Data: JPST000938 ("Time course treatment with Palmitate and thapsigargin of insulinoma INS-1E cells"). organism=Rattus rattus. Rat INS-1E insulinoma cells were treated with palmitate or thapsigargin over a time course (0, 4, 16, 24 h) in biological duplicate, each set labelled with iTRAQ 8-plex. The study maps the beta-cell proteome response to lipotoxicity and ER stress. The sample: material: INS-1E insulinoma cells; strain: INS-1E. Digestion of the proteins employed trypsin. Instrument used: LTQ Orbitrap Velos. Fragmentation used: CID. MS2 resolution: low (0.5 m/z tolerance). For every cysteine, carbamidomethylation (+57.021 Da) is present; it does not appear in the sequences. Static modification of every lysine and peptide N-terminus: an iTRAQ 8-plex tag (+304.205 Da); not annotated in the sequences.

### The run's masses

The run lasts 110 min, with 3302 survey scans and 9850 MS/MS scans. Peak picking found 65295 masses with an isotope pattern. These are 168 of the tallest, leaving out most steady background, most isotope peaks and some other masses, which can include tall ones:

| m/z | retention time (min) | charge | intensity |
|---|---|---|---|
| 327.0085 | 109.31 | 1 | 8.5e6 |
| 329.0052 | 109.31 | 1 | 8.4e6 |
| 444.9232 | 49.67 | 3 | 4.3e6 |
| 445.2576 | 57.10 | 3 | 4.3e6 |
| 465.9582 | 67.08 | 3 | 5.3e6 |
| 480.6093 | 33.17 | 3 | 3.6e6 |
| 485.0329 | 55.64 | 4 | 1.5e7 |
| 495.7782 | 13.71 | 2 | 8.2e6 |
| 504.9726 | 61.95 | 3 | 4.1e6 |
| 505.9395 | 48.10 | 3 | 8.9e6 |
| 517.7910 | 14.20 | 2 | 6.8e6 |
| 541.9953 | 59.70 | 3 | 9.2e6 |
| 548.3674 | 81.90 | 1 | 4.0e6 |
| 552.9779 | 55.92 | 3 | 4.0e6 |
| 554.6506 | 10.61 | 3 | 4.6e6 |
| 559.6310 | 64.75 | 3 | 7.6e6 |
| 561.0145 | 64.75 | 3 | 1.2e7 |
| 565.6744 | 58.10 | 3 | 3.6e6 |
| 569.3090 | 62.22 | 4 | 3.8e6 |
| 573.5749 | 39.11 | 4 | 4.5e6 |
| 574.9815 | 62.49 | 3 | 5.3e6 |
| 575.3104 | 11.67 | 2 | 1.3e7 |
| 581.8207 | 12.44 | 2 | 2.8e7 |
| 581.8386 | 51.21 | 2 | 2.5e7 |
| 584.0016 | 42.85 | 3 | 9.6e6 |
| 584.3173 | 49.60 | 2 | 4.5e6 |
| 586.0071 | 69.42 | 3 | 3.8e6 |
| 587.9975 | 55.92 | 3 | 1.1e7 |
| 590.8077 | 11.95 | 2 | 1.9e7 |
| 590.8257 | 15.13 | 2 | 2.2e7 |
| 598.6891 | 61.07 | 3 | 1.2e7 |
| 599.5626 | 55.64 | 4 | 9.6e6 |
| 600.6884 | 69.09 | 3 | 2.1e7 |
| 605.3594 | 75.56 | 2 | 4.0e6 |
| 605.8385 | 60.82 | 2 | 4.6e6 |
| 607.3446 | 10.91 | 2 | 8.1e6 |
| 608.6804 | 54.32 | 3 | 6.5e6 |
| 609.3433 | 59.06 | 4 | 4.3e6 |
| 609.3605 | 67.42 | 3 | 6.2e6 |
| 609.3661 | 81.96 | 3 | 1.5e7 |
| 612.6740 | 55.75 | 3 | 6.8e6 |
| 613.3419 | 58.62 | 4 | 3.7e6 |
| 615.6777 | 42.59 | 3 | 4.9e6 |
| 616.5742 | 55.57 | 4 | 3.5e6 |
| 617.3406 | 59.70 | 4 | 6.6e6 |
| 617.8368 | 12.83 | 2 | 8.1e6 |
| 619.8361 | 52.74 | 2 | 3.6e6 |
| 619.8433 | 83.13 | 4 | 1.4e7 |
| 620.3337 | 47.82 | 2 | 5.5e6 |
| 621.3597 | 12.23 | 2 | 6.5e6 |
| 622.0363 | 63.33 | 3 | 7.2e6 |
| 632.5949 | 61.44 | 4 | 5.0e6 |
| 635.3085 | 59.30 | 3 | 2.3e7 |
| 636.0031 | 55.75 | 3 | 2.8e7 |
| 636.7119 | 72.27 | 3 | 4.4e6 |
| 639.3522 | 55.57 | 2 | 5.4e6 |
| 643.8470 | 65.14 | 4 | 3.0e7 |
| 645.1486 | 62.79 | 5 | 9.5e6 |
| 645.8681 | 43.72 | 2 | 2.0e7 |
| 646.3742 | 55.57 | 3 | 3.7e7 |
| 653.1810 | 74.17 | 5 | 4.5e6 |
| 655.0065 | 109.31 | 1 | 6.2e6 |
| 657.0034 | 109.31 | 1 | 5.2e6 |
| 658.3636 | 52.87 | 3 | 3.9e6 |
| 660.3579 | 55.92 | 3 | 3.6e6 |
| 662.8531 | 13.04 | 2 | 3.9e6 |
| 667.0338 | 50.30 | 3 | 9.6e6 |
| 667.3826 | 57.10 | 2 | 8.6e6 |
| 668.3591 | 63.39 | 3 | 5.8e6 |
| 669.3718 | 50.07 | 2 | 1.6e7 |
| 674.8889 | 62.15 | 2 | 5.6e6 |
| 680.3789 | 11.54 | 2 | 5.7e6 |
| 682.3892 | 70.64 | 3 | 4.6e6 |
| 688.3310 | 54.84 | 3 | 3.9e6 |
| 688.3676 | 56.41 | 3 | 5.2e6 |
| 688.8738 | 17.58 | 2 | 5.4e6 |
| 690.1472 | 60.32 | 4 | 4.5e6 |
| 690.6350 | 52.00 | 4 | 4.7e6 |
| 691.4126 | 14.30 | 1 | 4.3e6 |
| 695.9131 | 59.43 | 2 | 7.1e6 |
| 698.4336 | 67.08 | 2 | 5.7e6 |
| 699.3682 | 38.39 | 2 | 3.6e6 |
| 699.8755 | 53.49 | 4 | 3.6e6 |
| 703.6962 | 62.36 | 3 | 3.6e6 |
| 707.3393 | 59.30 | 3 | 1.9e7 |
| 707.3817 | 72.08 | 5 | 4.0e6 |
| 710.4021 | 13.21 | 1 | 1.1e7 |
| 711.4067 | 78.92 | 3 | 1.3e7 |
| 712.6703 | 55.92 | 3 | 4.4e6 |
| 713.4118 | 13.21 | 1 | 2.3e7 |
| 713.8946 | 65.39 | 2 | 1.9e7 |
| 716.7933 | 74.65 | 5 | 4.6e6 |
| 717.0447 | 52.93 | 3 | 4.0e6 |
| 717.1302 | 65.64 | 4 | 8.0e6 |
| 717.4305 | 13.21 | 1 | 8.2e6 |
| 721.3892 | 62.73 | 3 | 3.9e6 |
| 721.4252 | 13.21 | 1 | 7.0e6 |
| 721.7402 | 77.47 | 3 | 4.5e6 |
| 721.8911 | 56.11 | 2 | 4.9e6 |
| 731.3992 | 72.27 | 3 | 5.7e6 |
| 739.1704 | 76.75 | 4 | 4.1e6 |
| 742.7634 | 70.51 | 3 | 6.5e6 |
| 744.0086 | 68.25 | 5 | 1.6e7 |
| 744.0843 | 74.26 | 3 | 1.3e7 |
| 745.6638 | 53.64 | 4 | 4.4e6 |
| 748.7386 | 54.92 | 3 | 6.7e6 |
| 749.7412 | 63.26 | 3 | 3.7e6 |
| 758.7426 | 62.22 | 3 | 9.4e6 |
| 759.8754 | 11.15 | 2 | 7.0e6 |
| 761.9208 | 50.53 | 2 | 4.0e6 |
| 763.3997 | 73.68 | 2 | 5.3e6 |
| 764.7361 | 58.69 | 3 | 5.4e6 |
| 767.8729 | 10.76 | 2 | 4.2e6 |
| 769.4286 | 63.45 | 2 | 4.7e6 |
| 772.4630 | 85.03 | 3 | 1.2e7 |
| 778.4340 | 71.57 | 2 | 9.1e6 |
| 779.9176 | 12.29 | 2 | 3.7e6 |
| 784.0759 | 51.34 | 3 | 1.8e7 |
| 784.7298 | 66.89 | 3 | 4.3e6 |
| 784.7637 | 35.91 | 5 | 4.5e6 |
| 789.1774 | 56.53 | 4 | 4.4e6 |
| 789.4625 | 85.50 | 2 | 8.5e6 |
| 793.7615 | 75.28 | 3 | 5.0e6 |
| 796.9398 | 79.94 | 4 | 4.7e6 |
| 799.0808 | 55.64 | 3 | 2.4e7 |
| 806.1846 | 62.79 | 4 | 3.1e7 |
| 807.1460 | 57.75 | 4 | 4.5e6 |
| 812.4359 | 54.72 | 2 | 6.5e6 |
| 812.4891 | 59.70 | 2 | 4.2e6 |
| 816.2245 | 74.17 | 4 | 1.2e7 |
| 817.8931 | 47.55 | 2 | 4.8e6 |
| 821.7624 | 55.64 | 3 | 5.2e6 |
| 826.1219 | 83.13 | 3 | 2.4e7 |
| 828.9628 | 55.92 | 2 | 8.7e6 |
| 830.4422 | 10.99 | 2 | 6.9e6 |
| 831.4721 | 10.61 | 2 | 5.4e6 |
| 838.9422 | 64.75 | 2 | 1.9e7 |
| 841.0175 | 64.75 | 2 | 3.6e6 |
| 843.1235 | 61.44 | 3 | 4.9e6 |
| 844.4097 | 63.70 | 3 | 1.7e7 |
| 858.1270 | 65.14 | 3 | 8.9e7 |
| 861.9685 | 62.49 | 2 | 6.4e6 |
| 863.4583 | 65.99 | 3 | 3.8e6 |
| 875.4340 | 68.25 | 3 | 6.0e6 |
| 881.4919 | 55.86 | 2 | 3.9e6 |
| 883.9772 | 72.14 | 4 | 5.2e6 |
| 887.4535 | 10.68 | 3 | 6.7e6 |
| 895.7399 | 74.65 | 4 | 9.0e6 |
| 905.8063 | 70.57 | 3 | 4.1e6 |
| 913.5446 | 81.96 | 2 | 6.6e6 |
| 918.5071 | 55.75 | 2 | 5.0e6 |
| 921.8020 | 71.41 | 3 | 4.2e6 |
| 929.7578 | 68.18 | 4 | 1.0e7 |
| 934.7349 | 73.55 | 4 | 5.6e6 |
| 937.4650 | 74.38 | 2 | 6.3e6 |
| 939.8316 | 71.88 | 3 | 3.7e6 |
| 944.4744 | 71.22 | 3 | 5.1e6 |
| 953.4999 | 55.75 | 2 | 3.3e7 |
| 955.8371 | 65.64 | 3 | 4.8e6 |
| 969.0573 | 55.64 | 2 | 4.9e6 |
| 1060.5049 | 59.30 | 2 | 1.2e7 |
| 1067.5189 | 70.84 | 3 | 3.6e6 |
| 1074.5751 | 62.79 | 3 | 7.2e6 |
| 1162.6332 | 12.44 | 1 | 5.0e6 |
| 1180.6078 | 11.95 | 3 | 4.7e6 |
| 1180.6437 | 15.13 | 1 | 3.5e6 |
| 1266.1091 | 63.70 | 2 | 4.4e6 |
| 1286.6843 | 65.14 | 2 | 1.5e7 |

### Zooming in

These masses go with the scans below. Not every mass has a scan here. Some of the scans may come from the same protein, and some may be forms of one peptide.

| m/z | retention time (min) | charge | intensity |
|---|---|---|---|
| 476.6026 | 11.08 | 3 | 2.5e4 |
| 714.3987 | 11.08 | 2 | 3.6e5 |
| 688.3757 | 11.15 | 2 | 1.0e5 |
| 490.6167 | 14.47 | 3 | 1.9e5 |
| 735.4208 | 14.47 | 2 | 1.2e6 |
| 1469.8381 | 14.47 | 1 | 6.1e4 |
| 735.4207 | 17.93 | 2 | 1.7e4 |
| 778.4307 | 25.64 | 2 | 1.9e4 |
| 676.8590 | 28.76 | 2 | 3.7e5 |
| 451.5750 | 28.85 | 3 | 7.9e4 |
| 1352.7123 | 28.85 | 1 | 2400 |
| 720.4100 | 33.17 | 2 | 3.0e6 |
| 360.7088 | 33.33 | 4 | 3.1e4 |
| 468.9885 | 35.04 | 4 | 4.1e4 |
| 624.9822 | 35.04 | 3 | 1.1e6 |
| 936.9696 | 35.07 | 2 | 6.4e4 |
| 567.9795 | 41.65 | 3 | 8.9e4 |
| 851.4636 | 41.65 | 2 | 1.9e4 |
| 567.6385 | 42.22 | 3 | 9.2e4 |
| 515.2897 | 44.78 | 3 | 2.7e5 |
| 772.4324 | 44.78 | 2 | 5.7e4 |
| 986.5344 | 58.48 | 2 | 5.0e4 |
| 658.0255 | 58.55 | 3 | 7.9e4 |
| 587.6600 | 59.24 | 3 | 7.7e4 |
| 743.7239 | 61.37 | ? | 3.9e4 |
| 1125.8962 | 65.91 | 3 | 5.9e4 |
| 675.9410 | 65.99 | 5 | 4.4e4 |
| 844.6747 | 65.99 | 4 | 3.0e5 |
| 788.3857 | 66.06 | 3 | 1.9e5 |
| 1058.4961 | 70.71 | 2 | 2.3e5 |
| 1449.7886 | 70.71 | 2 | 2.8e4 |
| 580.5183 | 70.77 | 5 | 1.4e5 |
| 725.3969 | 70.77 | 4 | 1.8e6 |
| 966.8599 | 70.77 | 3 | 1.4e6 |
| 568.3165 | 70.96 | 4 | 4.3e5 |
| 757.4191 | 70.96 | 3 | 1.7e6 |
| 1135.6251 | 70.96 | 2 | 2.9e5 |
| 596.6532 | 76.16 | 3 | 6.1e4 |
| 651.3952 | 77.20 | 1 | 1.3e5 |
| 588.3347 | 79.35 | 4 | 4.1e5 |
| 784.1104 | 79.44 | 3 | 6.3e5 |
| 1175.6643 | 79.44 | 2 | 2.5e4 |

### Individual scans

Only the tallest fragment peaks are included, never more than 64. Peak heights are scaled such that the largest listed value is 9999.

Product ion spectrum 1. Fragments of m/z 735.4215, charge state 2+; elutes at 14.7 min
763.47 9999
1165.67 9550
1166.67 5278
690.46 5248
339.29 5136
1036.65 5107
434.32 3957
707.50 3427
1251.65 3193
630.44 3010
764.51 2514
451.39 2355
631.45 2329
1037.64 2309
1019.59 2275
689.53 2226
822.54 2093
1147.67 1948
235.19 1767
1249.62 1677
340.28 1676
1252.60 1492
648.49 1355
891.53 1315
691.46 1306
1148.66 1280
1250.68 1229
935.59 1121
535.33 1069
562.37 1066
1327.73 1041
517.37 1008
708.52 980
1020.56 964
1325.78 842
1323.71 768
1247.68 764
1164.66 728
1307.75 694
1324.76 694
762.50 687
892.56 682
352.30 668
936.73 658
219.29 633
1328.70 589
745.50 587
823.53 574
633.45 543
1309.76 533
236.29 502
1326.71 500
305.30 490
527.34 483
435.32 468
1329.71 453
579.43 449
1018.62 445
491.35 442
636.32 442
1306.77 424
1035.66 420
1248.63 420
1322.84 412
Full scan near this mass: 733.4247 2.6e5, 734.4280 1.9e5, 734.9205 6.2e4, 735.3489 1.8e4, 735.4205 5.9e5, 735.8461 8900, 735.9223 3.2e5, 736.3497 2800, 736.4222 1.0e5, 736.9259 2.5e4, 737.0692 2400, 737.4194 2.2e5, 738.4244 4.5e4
Top candidate: ETLDQQK
ID confidence: high
Peaks accounted for: b4 = 763.47, y3-NH3 = 690.46, y6 = 1036.65, b1 = 434.32, y3 = 707.50, b3-H2O = 630.44, b4 isotope = 764.51, y1 = 451.39, y6 isotope = 1037.64, b6 = 1019.59, y3-H2O = 689.53, y4 = 822.54, b3 = 648.49, b5 = 891.53, y3-NH3 isotope = 691.46, y5 = 935.59, b2 = 535.33, y2-NH3 = 562.37, b2-H2O = 517.37, y3 isotope = 708.52, b6 isotope = 1020.56, b5 isotope = 892.56, y5 isotope = 936.73, b4-H2O = 745.50, y4 isotope = 823.53, b1 isotope = 435.32, y2 = 579.43, y6-H2O = 1018.62

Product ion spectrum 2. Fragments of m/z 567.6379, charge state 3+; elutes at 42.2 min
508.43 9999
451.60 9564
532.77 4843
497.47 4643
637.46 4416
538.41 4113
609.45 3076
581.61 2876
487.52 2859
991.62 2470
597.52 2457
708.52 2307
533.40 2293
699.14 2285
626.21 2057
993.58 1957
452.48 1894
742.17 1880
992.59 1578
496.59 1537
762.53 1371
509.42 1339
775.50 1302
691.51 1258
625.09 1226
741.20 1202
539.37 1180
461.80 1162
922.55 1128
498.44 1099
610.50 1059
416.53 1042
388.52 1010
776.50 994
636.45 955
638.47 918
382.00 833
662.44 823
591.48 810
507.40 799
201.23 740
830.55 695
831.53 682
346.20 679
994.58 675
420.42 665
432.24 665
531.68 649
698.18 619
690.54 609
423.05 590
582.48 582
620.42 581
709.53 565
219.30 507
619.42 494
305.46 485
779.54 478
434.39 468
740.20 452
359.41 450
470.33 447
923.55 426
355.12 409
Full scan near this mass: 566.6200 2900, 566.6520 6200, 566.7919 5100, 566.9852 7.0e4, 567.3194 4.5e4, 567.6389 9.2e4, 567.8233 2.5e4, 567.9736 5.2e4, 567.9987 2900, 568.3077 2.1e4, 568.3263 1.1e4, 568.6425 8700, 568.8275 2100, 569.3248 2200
Top candidate: DSLAACAAEGK
ID confidence: high
Peaks accounted for: y2 = 508.43, y1 = 451.60, b8++ = 532.77, b7++ = 497.47, y3 = 637.46, b9++ = 597.52, y4 = 708.52, b10++ = 626.21, b7 = 993.58, y1 isotope = 452.48, b5 = 762.53, y2 isotope = 509.42, b4 = 691.51, b6 = 922.55, y3 isotope = 638.47, b5++ = 382.00, b2 = 507.40, b7 isotope = 994.58, b1 = 420.42, y4-H2O = 690.54, y4 isotope = 709.53, y3-H2O = 619.42, y5 = 779.54, y1-NH3 = 434.39, y6++ = 470.33, b6 isotope = 923.55

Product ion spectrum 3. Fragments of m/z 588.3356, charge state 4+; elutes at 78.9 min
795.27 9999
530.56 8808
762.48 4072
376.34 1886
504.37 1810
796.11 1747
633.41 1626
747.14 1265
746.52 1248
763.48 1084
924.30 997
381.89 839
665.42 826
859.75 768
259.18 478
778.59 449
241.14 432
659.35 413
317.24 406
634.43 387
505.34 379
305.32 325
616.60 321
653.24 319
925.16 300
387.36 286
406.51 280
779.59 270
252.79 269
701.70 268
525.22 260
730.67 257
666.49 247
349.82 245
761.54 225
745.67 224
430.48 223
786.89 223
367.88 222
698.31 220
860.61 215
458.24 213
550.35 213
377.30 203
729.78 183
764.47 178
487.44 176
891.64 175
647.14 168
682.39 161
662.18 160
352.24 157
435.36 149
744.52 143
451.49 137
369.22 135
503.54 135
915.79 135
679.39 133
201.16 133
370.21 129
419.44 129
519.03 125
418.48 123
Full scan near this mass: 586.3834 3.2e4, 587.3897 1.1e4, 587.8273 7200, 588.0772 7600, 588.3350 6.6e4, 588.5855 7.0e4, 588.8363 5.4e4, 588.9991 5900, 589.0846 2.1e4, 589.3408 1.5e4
Top candidate: AQEEPPAKLLDDLFR
ID confidence: high
Peaks accounted for: y11++ = 795.27, y11+++ = 530.56, b4 = 762.48, b1 = 376.34, b2 = 504.37, b3 = 633.41, y10++ = 746.52, b4 isotope = 763.48, y13++ = 924.30, b4++ = 381.89, y5 = 665.42, y12++ = 859.75, b3 isotope = 634.43, y2-NH3 = 305.32, b8++ = 730.67, y5 isotope = 666.49, y6-NH3 = 761.54, y4 = 550.35, b1 isotope = 377.30

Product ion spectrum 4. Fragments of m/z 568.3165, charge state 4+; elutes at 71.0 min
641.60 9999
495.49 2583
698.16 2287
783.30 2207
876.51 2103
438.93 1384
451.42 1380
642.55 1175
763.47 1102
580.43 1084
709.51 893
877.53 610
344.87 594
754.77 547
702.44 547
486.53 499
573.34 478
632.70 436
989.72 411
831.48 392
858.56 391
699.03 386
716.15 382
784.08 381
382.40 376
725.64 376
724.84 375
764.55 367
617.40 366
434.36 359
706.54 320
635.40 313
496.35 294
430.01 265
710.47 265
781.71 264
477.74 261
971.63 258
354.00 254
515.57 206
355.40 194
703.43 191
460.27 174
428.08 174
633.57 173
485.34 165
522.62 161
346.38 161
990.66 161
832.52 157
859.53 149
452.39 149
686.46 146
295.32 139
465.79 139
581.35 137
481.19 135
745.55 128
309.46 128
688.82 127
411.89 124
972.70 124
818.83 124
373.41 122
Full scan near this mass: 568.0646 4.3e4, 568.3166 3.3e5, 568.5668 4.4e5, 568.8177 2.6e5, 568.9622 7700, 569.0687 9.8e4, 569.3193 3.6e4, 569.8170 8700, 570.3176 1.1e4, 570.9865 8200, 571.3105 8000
Top candidate: EGGSAGLIPSQFLEEK
ID confidence: high
Peaks accounted for: y8++ = 641.60, b8++ = 495.49, y9++ = 698.16, y11++ = 783.30, b7 = 876.51, b7++ = 438.93, y1 = 451.42, b6 = 763.47, y2 = 580.43, y3 = 709.51, b7 isotope = 877.53, b8 = 989.72, b7-H2O = 858.56, b6 isotope = 764.55, b4-H2O = 617.40, b5 = 706.54, b4 = 635.40, y3 isotope = 710.47, b13++ = 781.71, b8-H2O = 971.63, b8 isotope = 990.66, b7-H2O isotope = 859.53, y1 isotope = 452.39, y2 isotope = 581.35, b8-H2O isotope = 972.70

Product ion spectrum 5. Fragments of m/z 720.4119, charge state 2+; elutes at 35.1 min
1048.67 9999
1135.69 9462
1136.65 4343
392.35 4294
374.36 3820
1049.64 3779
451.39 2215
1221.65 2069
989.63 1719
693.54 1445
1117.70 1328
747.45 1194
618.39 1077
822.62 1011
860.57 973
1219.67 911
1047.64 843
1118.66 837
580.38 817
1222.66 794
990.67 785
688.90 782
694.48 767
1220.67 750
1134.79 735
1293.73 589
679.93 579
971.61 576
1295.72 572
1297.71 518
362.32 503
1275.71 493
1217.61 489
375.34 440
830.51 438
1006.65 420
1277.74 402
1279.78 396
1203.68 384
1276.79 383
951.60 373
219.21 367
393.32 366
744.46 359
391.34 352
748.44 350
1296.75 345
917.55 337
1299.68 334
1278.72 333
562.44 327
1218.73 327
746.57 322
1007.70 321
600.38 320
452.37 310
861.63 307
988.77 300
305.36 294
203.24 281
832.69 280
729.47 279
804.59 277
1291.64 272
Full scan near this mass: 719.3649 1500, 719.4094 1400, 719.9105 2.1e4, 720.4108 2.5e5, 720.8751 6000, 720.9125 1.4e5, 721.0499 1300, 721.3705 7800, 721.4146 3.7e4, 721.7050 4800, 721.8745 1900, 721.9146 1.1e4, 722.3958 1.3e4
Top candidate: SPEELEK
ID confidence: medium
Other contenders: SPEEIEK - very low
The I/L forms fit the peaks equally well.
Peaks accounted for (best match): y6 = 1048.67, b1 = 392.35, y6 isotope = 1049.64, y1 = 451.39, b6 = 989.63, y3 = 693.54, b4 = 747.45, b3 = 618.39, y4 = 822.62, b5 = 860.57, y2 = 580.38, b6 isotope = 990.67, y3 isotope = 694.48, b6-H2O = 971.61, y5 = 951.60, b1 isotope = 393.32, b4 isotope = 748.44, y2-H2O = 562.44, b3-H2O = 600.38, y1 isotope = 452.37, b5 isotope = 861.63, b4-H2O = 729.47, y4-H2O = 804.59

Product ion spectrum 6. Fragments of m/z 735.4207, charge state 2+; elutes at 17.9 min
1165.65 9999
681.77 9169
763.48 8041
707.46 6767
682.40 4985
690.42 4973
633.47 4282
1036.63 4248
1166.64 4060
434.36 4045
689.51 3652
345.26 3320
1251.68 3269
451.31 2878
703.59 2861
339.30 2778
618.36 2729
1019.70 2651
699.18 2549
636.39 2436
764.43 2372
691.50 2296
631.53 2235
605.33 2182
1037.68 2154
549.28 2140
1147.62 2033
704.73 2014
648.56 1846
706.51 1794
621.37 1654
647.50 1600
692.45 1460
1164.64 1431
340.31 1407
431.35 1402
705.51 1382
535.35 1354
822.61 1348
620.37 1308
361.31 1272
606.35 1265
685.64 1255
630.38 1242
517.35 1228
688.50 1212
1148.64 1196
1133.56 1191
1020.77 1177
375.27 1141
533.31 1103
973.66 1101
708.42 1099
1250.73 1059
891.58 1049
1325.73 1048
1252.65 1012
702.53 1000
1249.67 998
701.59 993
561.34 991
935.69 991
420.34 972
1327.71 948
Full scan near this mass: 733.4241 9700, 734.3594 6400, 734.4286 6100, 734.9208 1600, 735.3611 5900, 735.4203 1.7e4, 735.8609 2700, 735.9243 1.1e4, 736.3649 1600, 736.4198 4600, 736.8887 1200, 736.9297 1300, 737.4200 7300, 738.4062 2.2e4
The same precursor as scan 1, but 3 min later. Recurring here: scan 1's b3, b4, b5, y1, y3, y4, y5 and y6.
Top candidate: ETLDQQK
ID confidence: high
Peaks accounted for: b4 = 763.48, y3 = 707.46, y3-NH3 = 690.42, y6 = 1036.63, b1 = 434.36, y3-H2O = 689.51, y1 = 451.31, b6 or y6-NH3 = 1019.70, b4 isotope = 764.43, y3-NH3 isotope = 691.50, y6 isotope = 1037.68, b3 = 648.56, b2 = 535.35, y4 = 822.61, a3 = 620.37, b3-H2O = 630.38, b2-H2O = 517.35, y3 isotope = 708.42, b5 = 891.58, y2-H2O = 561.34, y5 = 935.69

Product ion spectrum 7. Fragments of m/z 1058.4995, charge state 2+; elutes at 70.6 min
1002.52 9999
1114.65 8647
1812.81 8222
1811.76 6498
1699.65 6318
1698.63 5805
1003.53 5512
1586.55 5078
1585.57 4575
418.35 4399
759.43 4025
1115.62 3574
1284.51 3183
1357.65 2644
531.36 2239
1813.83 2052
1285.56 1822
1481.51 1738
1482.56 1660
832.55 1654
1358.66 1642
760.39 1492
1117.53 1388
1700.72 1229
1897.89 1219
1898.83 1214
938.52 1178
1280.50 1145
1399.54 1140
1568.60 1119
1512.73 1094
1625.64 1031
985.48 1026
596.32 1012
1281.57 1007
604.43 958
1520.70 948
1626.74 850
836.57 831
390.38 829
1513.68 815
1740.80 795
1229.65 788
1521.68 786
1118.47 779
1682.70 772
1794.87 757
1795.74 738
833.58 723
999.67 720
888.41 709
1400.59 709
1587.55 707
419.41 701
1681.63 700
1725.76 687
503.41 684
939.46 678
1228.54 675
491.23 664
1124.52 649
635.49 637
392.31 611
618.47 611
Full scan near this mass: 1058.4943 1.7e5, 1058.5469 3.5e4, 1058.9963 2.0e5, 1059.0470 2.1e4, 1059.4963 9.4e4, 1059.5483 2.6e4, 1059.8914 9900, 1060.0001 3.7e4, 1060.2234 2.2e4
Top candidate: unknown

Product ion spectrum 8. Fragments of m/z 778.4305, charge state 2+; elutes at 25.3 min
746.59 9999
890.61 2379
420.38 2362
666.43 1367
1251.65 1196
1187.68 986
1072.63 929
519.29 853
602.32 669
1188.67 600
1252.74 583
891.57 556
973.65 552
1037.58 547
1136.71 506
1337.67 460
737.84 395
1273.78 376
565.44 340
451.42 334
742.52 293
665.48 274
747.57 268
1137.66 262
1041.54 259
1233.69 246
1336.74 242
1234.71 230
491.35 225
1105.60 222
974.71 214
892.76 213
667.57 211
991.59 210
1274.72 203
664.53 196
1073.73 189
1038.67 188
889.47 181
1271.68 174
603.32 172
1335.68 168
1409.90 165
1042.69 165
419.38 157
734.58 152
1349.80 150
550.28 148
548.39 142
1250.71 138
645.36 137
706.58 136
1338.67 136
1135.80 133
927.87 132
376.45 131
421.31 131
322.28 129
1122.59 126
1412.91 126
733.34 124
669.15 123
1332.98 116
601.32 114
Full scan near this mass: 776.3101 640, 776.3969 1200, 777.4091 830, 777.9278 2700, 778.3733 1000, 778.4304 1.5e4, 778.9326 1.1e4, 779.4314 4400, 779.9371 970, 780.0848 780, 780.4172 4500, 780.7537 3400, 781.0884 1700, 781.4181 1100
Top candidate: DVM[Oxidation]PEVNK
ID confidence: high
Peaks accounted for: y5 = 890.61, b1 = 420.38, b3 = 666.43, b2 = 519.29, y5 isotope = 891.57, b6-H2O = 973.65, y6 = 1037.58, y7 = 1136.71, y2 = 565.44, y1 = 451.42, y7 isotope = 1137.66, a2 = 491.35, b7 = 1105.60, b6-H2O isotope = 974.71, b3 isotope = 667.57, b6 = 991.59, y3 = 664.53, y6 isotope = 1038.67, b1 isotope = 421.31

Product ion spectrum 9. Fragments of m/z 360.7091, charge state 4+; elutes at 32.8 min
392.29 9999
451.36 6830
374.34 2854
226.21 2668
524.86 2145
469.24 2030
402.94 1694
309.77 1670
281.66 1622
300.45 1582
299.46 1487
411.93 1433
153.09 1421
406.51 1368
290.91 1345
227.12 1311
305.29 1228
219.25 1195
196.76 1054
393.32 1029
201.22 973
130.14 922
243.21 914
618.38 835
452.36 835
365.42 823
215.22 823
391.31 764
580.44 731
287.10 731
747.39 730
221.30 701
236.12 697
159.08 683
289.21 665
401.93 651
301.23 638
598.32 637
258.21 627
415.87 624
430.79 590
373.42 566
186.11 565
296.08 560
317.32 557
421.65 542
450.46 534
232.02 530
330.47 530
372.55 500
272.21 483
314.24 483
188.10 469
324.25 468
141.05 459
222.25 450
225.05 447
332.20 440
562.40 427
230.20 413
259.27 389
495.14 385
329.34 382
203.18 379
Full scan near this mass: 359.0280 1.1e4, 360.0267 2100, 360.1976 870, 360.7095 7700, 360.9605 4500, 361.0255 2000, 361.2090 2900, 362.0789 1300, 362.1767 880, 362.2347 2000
Top candidate: SPEELEK
ID confidence: medium
Other contenders: SPEEIEK - very low
The I/L forms fit the peaks equally well.
Peaks accounted for (best match): b1 = 392.29, y1 = 451.36, b4++ = 374.34, y1++ = 226.21, y6++ = 524.86, y4-H2O++ = 402.94, y4++ = 411.93, y2++ = 290.91, b1 isotope = 393.32, b3 = 618.38, y1 isotope = 452.36, b4-H2O++ = 365.42, y2 = 580.44, b4 = 747.39, y2-H2O = 562.40

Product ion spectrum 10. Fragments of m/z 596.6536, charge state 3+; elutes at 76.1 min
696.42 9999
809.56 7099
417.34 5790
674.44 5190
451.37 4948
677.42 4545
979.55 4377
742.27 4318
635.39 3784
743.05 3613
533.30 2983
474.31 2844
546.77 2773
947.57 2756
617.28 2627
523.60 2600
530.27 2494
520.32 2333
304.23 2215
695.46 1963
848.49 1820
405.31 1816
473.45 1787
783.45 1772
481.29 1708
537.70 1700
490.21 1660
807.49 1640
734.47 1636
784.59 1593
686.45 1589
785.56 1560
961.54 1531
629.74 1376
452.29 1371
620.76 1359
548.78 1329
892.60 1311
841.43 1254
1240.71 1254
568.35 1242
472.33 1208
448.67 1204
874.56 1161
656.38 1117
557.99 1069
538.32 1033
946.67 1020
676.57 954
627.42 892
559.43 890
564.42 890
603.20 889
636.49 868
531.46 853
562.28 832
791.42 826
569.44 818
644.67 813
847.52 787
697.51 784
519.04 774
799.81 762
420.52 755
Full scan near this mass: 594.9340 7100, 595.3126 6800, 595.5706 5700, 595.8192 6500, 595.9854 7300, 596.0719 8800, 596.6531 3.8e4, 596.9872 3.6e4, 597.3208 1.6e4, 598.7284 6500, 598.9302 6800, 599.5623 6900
Top candidate: DLYLSW[Dioxidation]GSILER
ID confidence: fairly high
Peaks accounted for: b3 = 696.42, b4 = 809.56, y3 = 417.34, y6 = 674.44, b9-H2O++ = 677.42, y8 = 979.55, b2 = 533.30, y9++ = 546.77, y5 = 617.28, y4 = 530.27, y2 = 304.23, y8++ = 490.21, b11++ = 807.49, b9++ = 686.45, y8-H2O = 961.54, y7 = 892.60, b8-H2O = 1240.71, y6-H2O = 656.38, b6++ = 557.99, y4 isotope = 531.46, b3 isotope = 697.51

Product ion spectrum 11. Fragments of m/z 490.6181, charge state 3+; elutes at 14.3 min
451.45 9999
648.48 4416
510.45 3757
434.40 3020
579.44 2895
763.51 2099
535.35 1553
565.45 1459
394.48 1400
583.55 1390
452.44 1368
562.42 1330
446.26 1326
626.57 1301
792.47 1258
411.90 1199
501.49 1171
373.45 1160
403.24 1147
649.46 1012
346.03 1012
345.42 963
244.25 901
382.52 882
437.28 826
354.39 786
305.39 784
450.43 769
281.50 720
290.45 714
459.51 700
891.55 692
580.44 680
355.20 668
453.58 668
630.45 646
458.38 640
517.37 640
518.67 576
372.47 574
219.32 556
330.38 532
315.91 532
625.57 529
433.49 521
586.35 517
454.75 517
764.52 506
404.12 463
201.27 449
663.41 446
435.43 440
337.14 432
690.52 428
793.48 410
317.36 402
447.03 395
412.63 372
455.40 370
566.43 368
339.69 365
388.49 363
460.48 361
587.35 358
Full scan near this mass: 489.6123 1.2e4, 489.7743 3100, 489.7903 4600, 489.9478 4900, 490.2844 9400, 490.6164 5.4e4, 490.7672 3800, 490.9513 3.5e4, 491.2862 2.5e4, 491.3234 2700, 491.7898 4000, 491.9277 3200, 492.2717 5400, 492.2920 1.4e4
Same neutral mass as scan 1, in a different charge state and at about the same time. Shared peaks include scan 1's b1, b2, b3, b4, b5, y1 and y2.
Top candidate: ETLDQQK
ID confidence: high
Peaks accounted for: y1 = 451.45, b3 = 648.48, b6++ = 510.45, b1 = 434.40, y2 = 579.44, b4 = 763.51, b2 = 535.35, y1 isotope = 452.44, y2-NH3 = 562.42, b5++ = 446.26, y4++ = 411.90, b6-H2O++ = 501.49, b4-H2O++ = 373.45, b3 isotope = 649.46, b4++ = 382.52, b5-H2O++ = 437.28, b5 = 891.55, y2 isotope = 580.44, b3-H2O = 630.45, b2-H2O = 517.37, b4 isotope = 764.52, b1 isotope = 435.43, y3-NH3 = 690.52

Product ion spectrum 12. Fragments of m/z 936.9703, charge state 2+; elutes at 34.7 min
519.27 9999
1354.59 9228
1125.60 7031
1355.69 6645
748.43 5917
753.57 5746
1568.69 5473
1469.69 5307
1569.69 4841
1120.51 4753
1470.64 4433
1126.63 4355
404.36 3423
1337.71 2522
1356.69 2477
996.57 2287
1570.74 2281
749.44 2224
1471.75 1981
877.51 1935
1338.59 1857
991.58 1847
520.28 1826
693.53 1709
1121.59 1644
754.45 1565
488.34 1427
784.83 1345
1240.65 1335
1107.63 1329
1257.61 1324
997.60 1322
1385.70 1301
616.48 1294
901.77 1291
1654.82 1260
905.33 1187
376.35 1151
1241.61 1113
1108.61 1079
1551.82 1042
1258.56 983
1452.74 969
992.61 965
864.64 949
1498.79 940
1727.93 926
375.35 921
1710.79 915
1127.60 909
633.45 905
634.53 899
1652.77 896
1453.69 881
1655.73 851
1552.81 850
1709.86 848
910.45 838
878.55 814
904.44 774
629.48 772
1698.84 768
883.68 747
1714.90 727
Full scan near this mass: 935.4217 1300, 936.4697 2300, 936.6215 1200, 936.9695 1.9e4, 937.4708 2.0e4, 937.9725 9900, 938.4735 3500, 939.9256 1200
Top candidate: VDNDENEHQLSLR
ID confidence: high
Peaks accounted for: b2 = 519.27, y11 = 1354.59, y9 = 1125.60, y11 isotope = 1355.69, b4 = 748.43, y6 = 753.57, y12 = 1469.69, b7 = 1120.51, y12 isotope = 1470.64, y9 isotope = 1126.63, b1 = 404.36, y11-NH3 = 1337.71, y8 = 996.57, b4 isotope = 749.44, b5 = 877.51, y11-NH3 isotope = 1338.59, b6 = 991.58, b2 isotope = 520.28, b9++ = 693.53, b7 isotope = 1121.59, y6 isotope = 754.45, y4 = 488.34, y10 = 1240.65, y9-H2O = 1107.63, b8 = 1257.61, y8 isotope = 997.60, b9 = 1385.70, y5 = 616.48, a1 = 376.35, y10 isotope = 1241.61, b8 isotope = 1258.56, y12-NH3 = 1452.74, b6 isotope = 992.61, b10 = 1498.79, y3 = 375.35, b3 = 633.45, y12-NH3 isotope = 1453.69, b5 isotope = 878.55, b8++ = 629.48, b12 = 1698.84

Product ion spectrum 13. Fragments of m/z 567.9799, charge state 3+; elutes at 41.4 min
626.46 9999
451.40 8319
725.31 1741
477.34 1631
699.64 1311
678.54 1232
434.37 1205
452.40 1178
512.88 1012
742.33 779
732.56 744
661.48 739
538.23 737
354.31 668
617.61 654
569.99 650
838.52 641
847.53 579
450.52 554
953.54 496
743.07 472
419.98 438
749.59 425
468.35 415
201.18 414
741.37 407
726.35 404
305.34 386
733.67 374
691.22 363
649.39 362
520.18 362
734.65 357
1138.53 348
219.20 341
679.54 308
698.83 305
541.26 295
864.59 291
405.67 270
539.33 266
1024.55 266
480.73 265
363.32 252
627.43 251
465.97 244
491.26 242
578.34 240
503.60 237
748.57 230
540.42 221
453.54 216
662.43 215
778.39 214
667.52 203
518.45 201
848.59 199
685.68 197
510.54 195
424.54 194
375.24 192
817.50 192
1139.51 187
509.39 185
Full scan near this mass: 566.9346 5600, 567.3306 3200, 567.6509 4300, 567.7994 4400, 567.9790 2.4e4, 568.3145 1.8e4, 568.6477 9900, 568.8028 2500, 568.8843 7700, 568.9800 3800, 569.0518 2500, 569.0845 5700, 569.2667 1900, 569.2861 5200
Top candidate: EGSM[Oxidation]IDANLK
ID confidence: high
Peaks accounted for: b9++ = 626.46, y1 = 451.40, b4 = 725.31, b6++ = 477.34, y3 = 678.54, b1 = 434.37, y1 isotope = 452.40, b7++ = 512.88, y4-NH3 = 732.56, y3-NH3 = 661.48, b8++ = 569.99, b5 = 838.52, y5-NH3 = 847.53, b6 = 953.54, b5++ = 419.98, y4 = 749.59, b4 isotope = 726.35, y4-NH3 isotope = 733.67, b8 = 1138.53, y3 isotope = 679.54, y5 = 864.59, b7 = 1024.55, b2 = 491.26, b3 = 578.34, y3-NH3 isotope = 662.43, y5-NH3 isotope = 848.59, b8 isotope = 1139.51

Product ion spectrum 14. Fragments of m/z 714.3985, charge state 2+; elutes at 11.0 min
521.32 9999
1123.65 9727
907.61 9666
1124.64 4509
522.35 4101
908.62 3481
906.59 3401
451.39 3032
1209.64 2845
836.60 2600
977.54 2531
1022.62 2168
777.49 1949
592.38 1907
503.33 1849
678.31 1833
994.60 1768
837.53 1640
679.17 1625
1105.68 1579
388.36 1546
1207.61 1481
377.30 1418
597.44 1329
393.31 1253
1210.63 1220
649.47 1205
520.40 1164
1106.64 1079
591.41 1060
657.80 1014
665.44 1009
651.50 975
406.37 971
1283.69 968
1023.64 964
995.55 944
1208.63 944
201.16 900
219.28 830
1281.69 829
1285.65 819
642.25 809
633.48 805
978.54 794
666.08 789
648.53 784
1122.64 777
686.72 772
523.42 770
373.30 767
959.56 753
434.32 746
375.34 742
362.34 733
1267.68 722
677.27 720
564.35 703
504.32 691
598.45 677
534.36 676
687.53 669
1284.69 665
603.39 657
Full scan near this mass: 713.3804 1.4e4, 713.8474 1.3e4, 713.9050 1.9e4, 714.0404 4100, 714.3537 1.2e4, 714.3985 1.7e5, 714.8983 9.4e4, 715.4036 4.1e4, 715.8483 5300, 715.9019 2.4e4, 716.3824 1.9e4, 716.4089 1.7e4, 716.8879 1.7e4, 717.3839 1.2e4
Top candidate: TDAGQEAK
ID confidence: high
Peaks accounted for: b2 = 521.32, y6 = 907.61, y6 isotope = 908.62, b6 = 906.59, y1 = 451.39, y5 = 836.60, b7 = 977.54, y7 = 1022.62, b5 = 777.49, b3 = 592.38, b2-H2O = 503.33, y5 isotope = 837.53, b4 = 649.47, y3 = 651.50, b1 = 406.37, y7 isotope = 1023.64, y3-H2O = 633.48, b7 isotope = 978.54, b7-H2O = 959.56, y1-NH3 = 434.32, a3 = 564.35

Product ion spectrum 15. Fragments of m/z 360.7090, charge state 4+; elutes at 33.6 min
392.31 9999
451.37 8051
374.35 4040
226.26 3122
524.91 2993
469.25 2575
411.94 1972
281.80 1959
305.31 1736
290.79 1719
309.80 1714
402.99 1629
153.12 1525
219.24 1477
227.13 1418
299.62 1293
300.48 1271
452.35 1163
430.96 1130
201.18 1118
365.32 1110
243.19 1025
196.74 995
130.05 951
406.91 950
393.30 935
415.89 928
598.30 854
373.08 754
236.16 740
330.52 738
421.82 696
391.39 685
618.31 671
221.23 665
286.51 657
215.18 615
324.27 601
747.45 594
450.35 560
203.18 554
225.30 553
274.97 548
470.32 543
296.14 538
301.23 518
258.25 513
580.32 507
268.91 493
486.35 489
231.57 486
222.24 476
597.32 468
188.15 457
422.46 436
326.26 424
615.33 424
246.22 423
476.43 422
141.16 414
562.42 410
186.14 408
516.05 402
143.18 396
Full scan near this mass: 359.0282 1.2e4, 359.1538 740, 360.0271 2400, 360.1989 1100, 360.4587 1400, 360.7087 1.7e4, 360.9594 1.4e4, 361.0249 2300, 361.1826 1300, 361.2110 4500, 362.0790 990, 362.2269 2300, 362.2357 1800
Top candidate: SPEELEK
ID confidence: medium
Other contenders: SPEEIEK - very low
The I/L forms fit the peaks equally well.
Peaks accounted for (best match): b1 = 392.31, y1 = 451.37, b4++ = 374.35, y1++ = 226.26, y6++ = 524.91, y4++ = 411.94, y2++ = 290.79, y1 isotope = 452.35, b5++ = 430.96, b4-H2O++ = 365.32, b1 isotope = 393.30, b3 = 618.31, b4 = 747.45, y2 = 580.32, y5++ = 476.43

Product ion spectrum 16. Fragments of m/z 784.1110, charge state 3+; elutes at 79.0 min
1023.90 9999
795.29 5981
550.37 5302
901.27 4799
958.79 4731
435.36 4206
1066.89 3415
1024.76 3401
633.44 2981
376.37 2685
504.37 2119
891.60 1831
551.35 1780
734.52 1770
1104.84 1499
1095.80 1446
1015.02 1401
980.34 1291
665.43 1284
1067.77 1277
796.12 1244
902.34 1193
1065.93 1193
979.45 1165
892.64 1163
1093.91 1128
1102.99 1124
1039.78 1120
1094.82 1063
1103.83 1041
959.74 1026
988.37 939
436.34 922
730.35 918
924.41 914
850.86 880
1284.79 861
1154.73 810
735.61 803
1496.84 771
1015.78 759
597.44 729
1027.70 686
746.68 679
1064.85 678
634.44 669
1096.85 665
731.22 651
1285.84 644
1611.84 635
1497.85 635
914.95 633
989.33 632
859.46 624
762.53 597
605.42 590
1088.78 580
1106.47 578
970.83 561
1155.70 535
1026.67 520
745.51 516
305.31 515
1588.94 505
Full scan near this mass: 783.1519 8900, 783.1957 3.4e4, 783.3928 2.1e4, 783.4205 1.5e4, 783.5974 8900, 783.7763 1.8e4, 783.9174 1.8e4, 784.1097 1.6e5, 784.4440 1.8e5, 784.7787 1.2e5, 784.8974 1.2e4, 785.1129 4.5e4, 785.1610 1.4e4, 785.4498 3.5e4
The same neutral mass as scan 3, at another charge and at about the same time. The peaks in common include scan 3's b3, b4, b8++, y4, y5, y10++, y11++ and y13++.
Top candidate: AQEEPPAKLLDDLFR
ID confidence: high
Peaks accounted for: y11++ = 795.29, y4 = 550.37, b11++ = 901.27, b12++ = 958.79, y3 = 435.36, b3 = 633.44, b1 = 376.37, b2 = 504.37, y7 = 891.60, y4 isotope = 551.35, a4 = 734.52, b13++ = 1015.02, y5 = 665.43, y7 isotope = 892.64, y14++ = 988.37, y3 isotope = 436.34, b8++ = 730.35, y13++ = 924.41, b7 = 1027.70, y10++ = 746.68, b3 isotope = 634.44, b5 = 859.46, b4 = 762.53, a3 = 605.42, b14++ = 1088.78, b4-NH3 = 745.51, y2-NH3 = 305.31, y11 = 1588.94

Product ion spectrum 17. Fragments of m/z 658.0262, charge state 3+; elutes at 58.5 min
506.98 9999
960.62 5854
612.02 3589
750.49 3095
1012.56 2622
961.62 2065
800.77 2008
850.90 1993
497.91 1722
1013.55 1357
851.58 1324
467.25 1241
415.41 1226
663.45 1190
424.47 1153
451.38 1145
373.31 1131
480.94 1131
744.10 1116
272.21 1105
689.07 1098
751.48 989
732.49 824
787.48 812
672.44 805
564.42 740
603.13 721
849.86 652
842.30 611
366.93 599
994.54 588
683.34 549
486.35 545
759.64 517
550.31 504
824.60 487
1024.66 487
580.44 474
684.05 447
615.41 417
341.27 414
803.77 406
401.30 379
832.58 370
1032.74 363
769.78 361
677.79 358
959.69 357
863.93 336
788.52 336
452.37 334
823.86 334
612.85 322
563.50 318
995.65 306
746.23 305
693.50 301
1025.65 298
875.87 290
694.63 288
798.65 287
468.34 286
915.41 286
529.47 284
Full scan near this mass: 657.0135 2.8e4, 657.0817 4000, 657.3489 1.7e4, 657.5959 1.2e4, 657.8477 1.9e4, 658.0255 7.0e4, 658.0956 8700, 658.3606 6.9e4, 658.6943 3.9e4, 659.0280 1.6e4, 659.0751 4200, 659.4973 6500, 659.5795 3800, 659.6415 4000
Top candidate: TSGISPLPQDGELTPR
ID confidence: high
Peaks accounted for: y9++ = 506.98, b7 = 960.62, y11++ = 612.02, b5 = 750.49, y9 = 1012.56, b7 isotope = 961.62, b13++ = 800.77, b14++ = 850.90, y9-H2O++ = 497.91, y9 isotope = 1013.55, b4 = 663.45, b6++ = 424.47, y3 = 373.31, b7++ = 480.94, b12++ = 744.10, y2 = 272.21, b5 isotope = 751.48, b5-H2O = 732.49, y7 = 787.48, y6 = 672.44, y9-H2O = 994.54, y4 = 486.35, b3 = 550.31, y5 = 615.41, y7 isotope = 788.52, y10++ = 563.50, y9-H2O isotope = 995.65, y8 = 915.41, b8++ = 529.47

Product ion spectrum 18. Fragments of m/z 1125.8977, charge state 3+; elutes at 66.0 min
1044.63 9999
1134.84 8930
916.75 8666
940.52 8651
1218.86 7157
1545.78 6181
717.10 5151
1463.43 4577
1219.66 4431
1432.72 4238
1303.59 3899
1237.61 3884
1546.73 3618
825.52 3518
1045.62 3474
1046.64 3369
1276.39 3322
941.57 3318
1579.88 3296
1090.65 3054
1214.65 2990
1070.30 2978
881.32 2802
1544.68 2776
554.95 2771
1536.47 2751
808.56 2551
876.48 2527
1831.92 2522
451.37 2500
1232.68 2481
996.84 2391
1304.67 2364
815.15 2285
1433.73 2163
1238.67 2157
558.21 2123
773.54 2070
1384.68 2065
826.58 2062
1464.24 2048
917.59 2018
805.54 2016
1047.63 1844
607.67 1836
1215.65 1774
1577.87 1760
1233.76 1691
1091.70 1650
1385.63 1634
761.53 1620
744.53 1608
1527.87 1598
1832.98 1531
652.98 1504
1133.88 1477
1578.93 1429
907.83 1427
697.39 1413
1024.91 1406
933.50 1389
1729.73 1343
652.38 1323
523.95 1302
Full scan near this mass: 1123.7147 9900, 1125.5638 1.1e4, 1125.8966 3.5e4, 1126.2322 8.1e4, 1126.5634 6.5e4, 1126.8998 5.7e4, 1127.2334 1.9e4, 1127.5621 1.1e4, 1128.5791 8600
Top candidate: AYHEQLSVAEITNACFEPAN[Deamidated]QM[Oxidation]VK
ID confidence: fairly high
Peaks accounted for: b17++ = 1134.84, b14++ = 916.75, y5 = 940.52, b19++ = 1218.86, b11 = 1545.78, b10++ = 717.10, b23++ = 1463.43, b10 = 1432.72, b9 = 1303.59, y8 = 1237.61, b11 isotope = 1546.73, y4 = 825.52, b20++ = 1276.39, y5 isotope = 941.57, y7-H2O = 1090.65, b8-H2O = 1214.65, b16++ = 1070.30, b13++ = 881.32, y10 = 1544.68, y7++ = 554.95, y11++ = 808.56, b14 = 1831.92, y1 = 451.37, b8 = 1232.68, b15++ = 996.84, b9 isotope = 1304.67, b12-H2O++ = 815.15, b10 isotope = 1433.73, y8 isotope = 1238.67, b11++ = 773.54, y9 = 1384.68, y4 isotope = 826.58, b4 = 805.54, b8 isotope = 1233.76, y7-H2O isotope = 1091.70, y9 isotope = 1385.63, b11-H2O = 1527.87, b14 isotope = 1832.98, y3 = 697.39, b5 = 933.50, y12 = 1729.73, b9++ = 652.38, b6++ = 523.95

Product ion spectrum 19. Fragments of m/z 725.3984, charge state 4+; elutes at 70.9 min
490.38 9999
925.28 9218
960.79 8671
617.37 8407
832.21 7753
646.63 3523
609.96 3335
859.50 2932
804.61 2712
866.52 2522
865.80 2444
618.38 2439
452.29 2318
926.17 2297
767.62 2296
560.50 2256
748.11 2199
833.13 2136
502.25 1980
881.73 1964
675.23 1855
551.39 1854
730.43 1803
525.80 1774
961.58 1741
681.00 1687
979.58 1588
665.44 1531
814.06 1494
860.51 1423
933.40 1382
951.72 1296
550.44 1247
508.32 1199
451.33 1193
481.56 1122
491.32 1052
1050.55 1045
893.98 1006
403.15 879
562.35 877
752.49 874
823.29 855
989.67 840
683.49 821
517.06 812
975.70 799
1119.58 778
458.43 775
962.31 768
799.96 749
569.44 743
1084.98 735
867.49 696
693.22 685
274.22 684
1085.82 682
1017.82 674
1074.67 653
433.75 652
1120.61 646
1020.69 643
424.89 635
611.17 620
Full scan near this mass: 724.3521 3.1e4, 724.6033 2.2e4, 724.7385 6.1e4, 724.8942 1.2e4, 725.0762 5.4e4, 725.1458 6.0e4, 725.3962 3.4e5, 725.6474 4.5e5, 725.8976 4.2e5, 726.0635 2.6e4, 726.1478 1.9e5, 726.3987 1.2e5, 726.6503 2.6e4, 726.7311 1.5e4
Top candidate: M[Oxidation]VNSNLASVEELKEIDVEVR
ID confidence: high
Peaks accounted for: b6++ = 490.38, y13++ = 925.28, y14++ = 960.79, y5 = 617.37, y11++ = 832.21, y8++ = 646.63, y7 = 859.50, b12++ = 804.61, b5 = 866.52, y5 isotope = 618.38, b1 = 452.29, y10++ = 767.62, b11++ = 748.11, y4 = 502.25, y12++ = 881.73, b2 = 551.39, y6 = 730.43, b6 = 979.58, b3 = 665.44, y7 isotope = 860.51, b7 = 1050.55, y3 = 403.15, b4 = 752.49, b10++ = 683.49, b8-H2O = 1119.58, b14++ = 1084.98, b5 isotope = 867.49, y2 = 274.22, b5++ = 433.75, b13++ = 1020.69

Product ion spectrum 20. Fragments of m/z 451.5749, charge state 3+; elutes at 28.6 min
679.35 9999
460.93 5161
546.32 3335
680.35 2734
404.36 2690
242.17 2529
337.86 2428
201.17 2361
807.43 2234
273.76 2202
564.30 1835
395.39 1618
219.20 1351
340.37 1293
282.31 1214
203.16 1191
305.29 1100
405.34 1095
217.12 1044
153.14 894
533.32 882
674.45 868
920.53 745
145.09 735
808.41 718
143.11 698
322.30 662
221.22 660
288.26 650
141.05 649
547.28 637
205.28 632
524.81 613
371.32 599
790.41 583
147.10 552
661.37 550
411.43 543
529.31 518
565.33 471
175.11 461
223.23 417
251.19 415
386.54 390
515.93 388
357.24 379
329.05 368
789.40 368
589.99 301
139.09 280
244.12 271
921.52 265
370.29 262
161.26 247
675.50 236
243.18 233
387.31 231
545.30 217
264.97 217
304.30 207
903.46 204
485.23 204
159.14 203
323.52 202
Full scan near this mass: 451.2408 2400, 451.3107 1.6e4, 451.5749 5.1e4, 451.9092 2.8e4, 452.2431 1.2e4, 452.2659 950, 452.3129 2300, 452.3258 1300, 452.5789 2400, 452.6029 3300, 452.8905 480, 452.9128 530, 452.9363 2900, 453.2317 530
Top candidate: QLQDEM[Oxidation]LR
ID confidence: high
Peaks accounted for: y5 = 679.35, y7++ = 460.93, b2 = 546.32, y5 isotope = 680.35, y6++ = 404.36, b3++ = 337.86, y6 = 807.43, y4-H2O++ or b2++ = 273.76, y4 = 564.30, b4++ or y6-H2O++ = 395.39, y5++ = 340.37, b6++ = 533.32, b3 = 674.45, y7 = 920.53, y6 isotope = 808.41, y2 = 288.26, y6-NH3 = 790.41, y5-H2O = 661.37, y4 isotope = 565.33, y1 = 175.11, b7++ = 589.99, y7 isotope = 921.52, b3 isotope = 675.50, y7-NH3 = 903.46

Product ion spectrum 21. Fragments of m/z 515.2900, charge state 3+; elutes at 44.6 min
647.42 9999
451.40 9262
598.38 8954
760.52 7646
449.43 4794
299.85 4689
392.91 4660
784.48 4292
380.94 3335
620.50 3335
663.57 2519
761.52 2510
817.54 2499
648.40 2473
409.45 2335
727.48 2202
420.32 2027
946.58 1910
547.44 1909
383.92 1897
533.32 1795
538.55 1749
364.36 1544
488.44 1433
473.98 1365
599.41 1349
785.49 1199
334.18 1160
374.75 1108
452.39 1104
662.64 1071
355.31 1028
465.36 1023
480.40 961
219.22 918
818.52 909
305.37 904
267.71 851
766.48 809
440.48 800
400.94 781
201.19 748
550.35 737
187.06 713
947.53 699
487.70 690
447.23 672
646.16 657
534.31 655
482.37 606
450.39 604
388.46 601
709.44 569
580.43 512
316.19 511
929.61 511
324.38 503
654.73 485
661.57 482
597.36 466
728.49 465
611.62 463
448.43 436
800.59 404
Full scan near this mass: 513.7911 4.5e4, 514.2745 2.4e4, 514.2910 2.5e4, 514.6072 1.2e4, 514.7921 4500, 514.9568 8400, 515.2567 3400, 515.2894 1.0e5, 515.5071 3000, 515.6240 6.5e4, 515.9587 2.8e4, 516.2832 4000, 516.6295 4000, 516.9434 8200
Top candidate: DLNLGEM[Oxidation]K
ID confidence: high
Peaks accounted for: b3 = 647.42, y1 = 451.40, y2 = 598.38, b4 = 760.52, y5++ = 449.43, y2++ = 299.85, y4++ = 392.91, y4 = 784.48, b4++ = 380.94, b4 isotope = 761.52, b5 = 817.54, b3 isotope = 648.40, b5++ = 409.45, y3 = 727.48, b1 = 420.32, b6 = 946.58, b7++ = 547.44, y4-H2O++ = 383.92, b2 = 533.32, b7-H2O++ = 538.55, y3++ = 364.36, b6++ = 473.98, y2 isotope = 599.41, y4 isotope = 785.49, y1 isotope = 452.39, b5 isotope = 818.52, y4-H2O = 766.48, y5-H2O++ = 440.48, b6 isotope = 947.53, b2 isotope = 534.31, y3-H2O = 709.44, y2-H2O = 580.43, y3 isotope = 728.49

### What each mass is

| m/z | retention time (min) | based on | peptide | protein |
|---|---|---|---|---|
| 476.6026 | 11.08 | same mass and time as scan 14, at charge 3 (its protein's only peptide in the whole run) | TDAGQEAK | C3 (rests on one peptide) |
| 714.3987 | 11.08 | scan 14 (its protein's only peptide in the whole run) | TDAGQEAK | C3 (rests on one peptide) |
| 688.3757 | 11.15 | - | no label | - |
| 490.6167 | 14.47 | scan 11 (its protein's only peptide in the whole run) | ETLDQQK | Copa (rests on one peptide) |
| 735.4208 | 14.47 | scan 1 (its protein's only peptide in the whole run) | ETLDQQK | Copa (rests on one peptide) |
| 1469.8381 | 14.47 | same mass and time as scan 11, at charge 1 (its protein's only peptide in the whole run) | ETLDQQK | Copa (rests on one peptide) |
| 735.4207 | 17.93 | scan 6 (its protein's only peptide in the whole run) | ETLDQQK | Copa (rests on one peptide) |
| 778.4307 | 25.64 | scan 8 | DVM[Oxidation]PEVNK | Gpi |
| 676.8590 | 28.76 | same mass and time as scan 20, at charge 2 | QLQDEM[Oxidation]LR | Lmna |
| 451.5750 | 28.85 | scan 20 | QLQDEM[Oxidation]LR | Lmna |
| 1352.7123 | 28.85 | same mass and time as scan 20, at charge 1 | QLQDEM[Oxidation]LR | Lmna |
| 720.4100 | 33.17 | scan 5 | SPEELEK (I or L uncertain) | Gpi (or a close relative) |
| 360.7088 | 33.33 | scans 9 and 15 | SPEELEK (I or L uncertain) | Gpi (or a close relative) |
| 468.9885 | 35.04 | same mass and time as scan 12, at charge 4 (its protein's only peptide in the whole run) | VDNDENEHQLSLR | Npm1 (rests on one peptide) |
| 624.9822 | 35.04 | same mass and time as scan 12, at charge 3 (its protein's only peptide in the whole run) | VDNDENEHQLSLR | Npm1 (rests on one peptide) |
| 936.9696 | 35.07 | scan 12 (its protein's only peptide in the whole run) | VDNDENEHQLSLR | Npm1 (rests on one peptide) |
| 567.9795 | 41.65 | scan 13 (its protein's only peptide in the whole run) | EGSM[Oxidation]IDANLK | Cog4 (rests on one peptide) |
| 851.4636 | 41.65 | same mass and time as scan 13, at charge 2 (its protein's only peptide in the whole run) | EGSM[Oxidation]IDANLK | Cog4 (rests on one peptide) |
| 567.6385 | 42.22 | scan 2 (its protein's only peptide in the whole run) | DSLAACAAEGK | Klhl7 (rests on one peptide) |
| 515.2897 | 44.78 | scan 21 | DLNLGEM[Oxidation]K | Pdcd4 |
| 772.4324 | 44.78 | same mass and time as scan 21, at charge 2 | DLNLGEM[Oxidation]K | Pdcd4 |
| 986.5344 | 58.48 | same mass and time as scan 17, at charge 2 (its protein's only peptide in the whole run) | TSGISPLPQDGELTPR | Rnf130 (rests on one peptide) |
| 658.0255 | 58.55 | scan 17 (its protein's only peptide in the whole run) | TSGISPLPQDGELTPR | Rnf130 (rests on one peptide) |
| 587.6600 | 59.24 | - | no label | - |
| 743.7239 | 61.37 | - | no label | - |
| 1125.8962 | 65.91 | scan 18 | AYHEQLSVAEITNACFEPAN[Deamidated]QM[Oxidation]VK | Tuba1a (or a close relative) |
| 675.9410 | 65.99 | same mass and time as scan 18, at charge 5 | AYHEQLSVAEITNACFEPAN[Deamidated]QM[Oxidation]VK | Tuba1a (or a close relative) |
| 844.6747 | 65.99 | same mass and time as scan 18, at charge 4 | AYHEQLSVAEITNACFEPAN[Deamidated]QM[Oxidation]VK | Tuba1a (or a close relative) |
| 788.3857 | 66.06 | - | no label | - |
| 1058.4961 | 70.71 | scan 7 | no label | - |
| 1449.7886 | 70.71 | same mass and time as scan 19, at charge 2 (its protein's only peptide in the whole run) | M[Oxidation]VNSNLASVEELKEIDVEVR | Pdha1 (rests on one peptide) |
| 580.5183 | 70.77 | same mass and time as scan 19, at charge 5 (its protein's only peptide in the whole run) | M[Oxidation]VNSNLASVEELKEIDVEVR | Pdha1 (rests on one peptide) |
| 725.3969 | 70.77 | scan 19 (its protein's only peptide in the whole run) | M[Oxidation]VNSNLASVEELKEIDVEVR | Pdha1 (rests on one peptide) |
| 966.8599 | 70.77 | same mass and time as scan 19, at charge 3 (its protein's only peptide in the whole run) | M[Oxidation]VNSNLASVEELKEIDVEVR | Pdha1 (rests on one peptide) |
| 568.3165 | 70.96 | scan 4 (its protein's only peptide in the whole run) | EGGSAGLIPSQFLEEK | Pals2 (rests on one peptide) |
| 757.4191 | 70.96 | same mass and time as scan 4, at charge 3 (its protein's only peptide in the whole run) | EGGSAGLIPSQFLEEK | Pals2 (rests on one peptide) |
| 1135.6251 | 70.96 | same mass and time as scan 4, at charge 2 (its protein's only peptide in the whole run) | EGGSAGLIPSQFLEEK | Pals2 (rests on one peptide) |
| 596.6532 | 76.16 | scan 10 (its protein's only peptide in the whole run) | DLYLSW[Dioxidation]GSILER | Gemin5 (rests on one peptide) |
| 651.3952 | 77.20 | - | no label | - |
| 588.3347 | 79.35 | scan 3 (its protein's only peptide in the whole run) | AQEEPPAKLLDDLFR | Acin1 (rests on one peptide) |
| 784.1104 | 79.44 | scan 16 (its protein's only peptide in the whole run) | AQEEPPAKLLDDLFR | Acin1 (rests on one peptide) |
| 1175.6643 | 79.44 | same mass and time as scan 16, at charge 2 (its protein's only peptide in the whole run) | AQEEPPAKLLDDLFR | Acin1 (rests on one peptide) |

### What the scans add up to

- Scans 5, 8, 9 and 15: 2 peptides of Glucose-6-phosphate isomerase (Gpi, Q6P6V0, Rattus norvegicus). These scans cover residues 117-124 and 455-461 of its 558 residues. 1 of the peptides could also come from a close relative.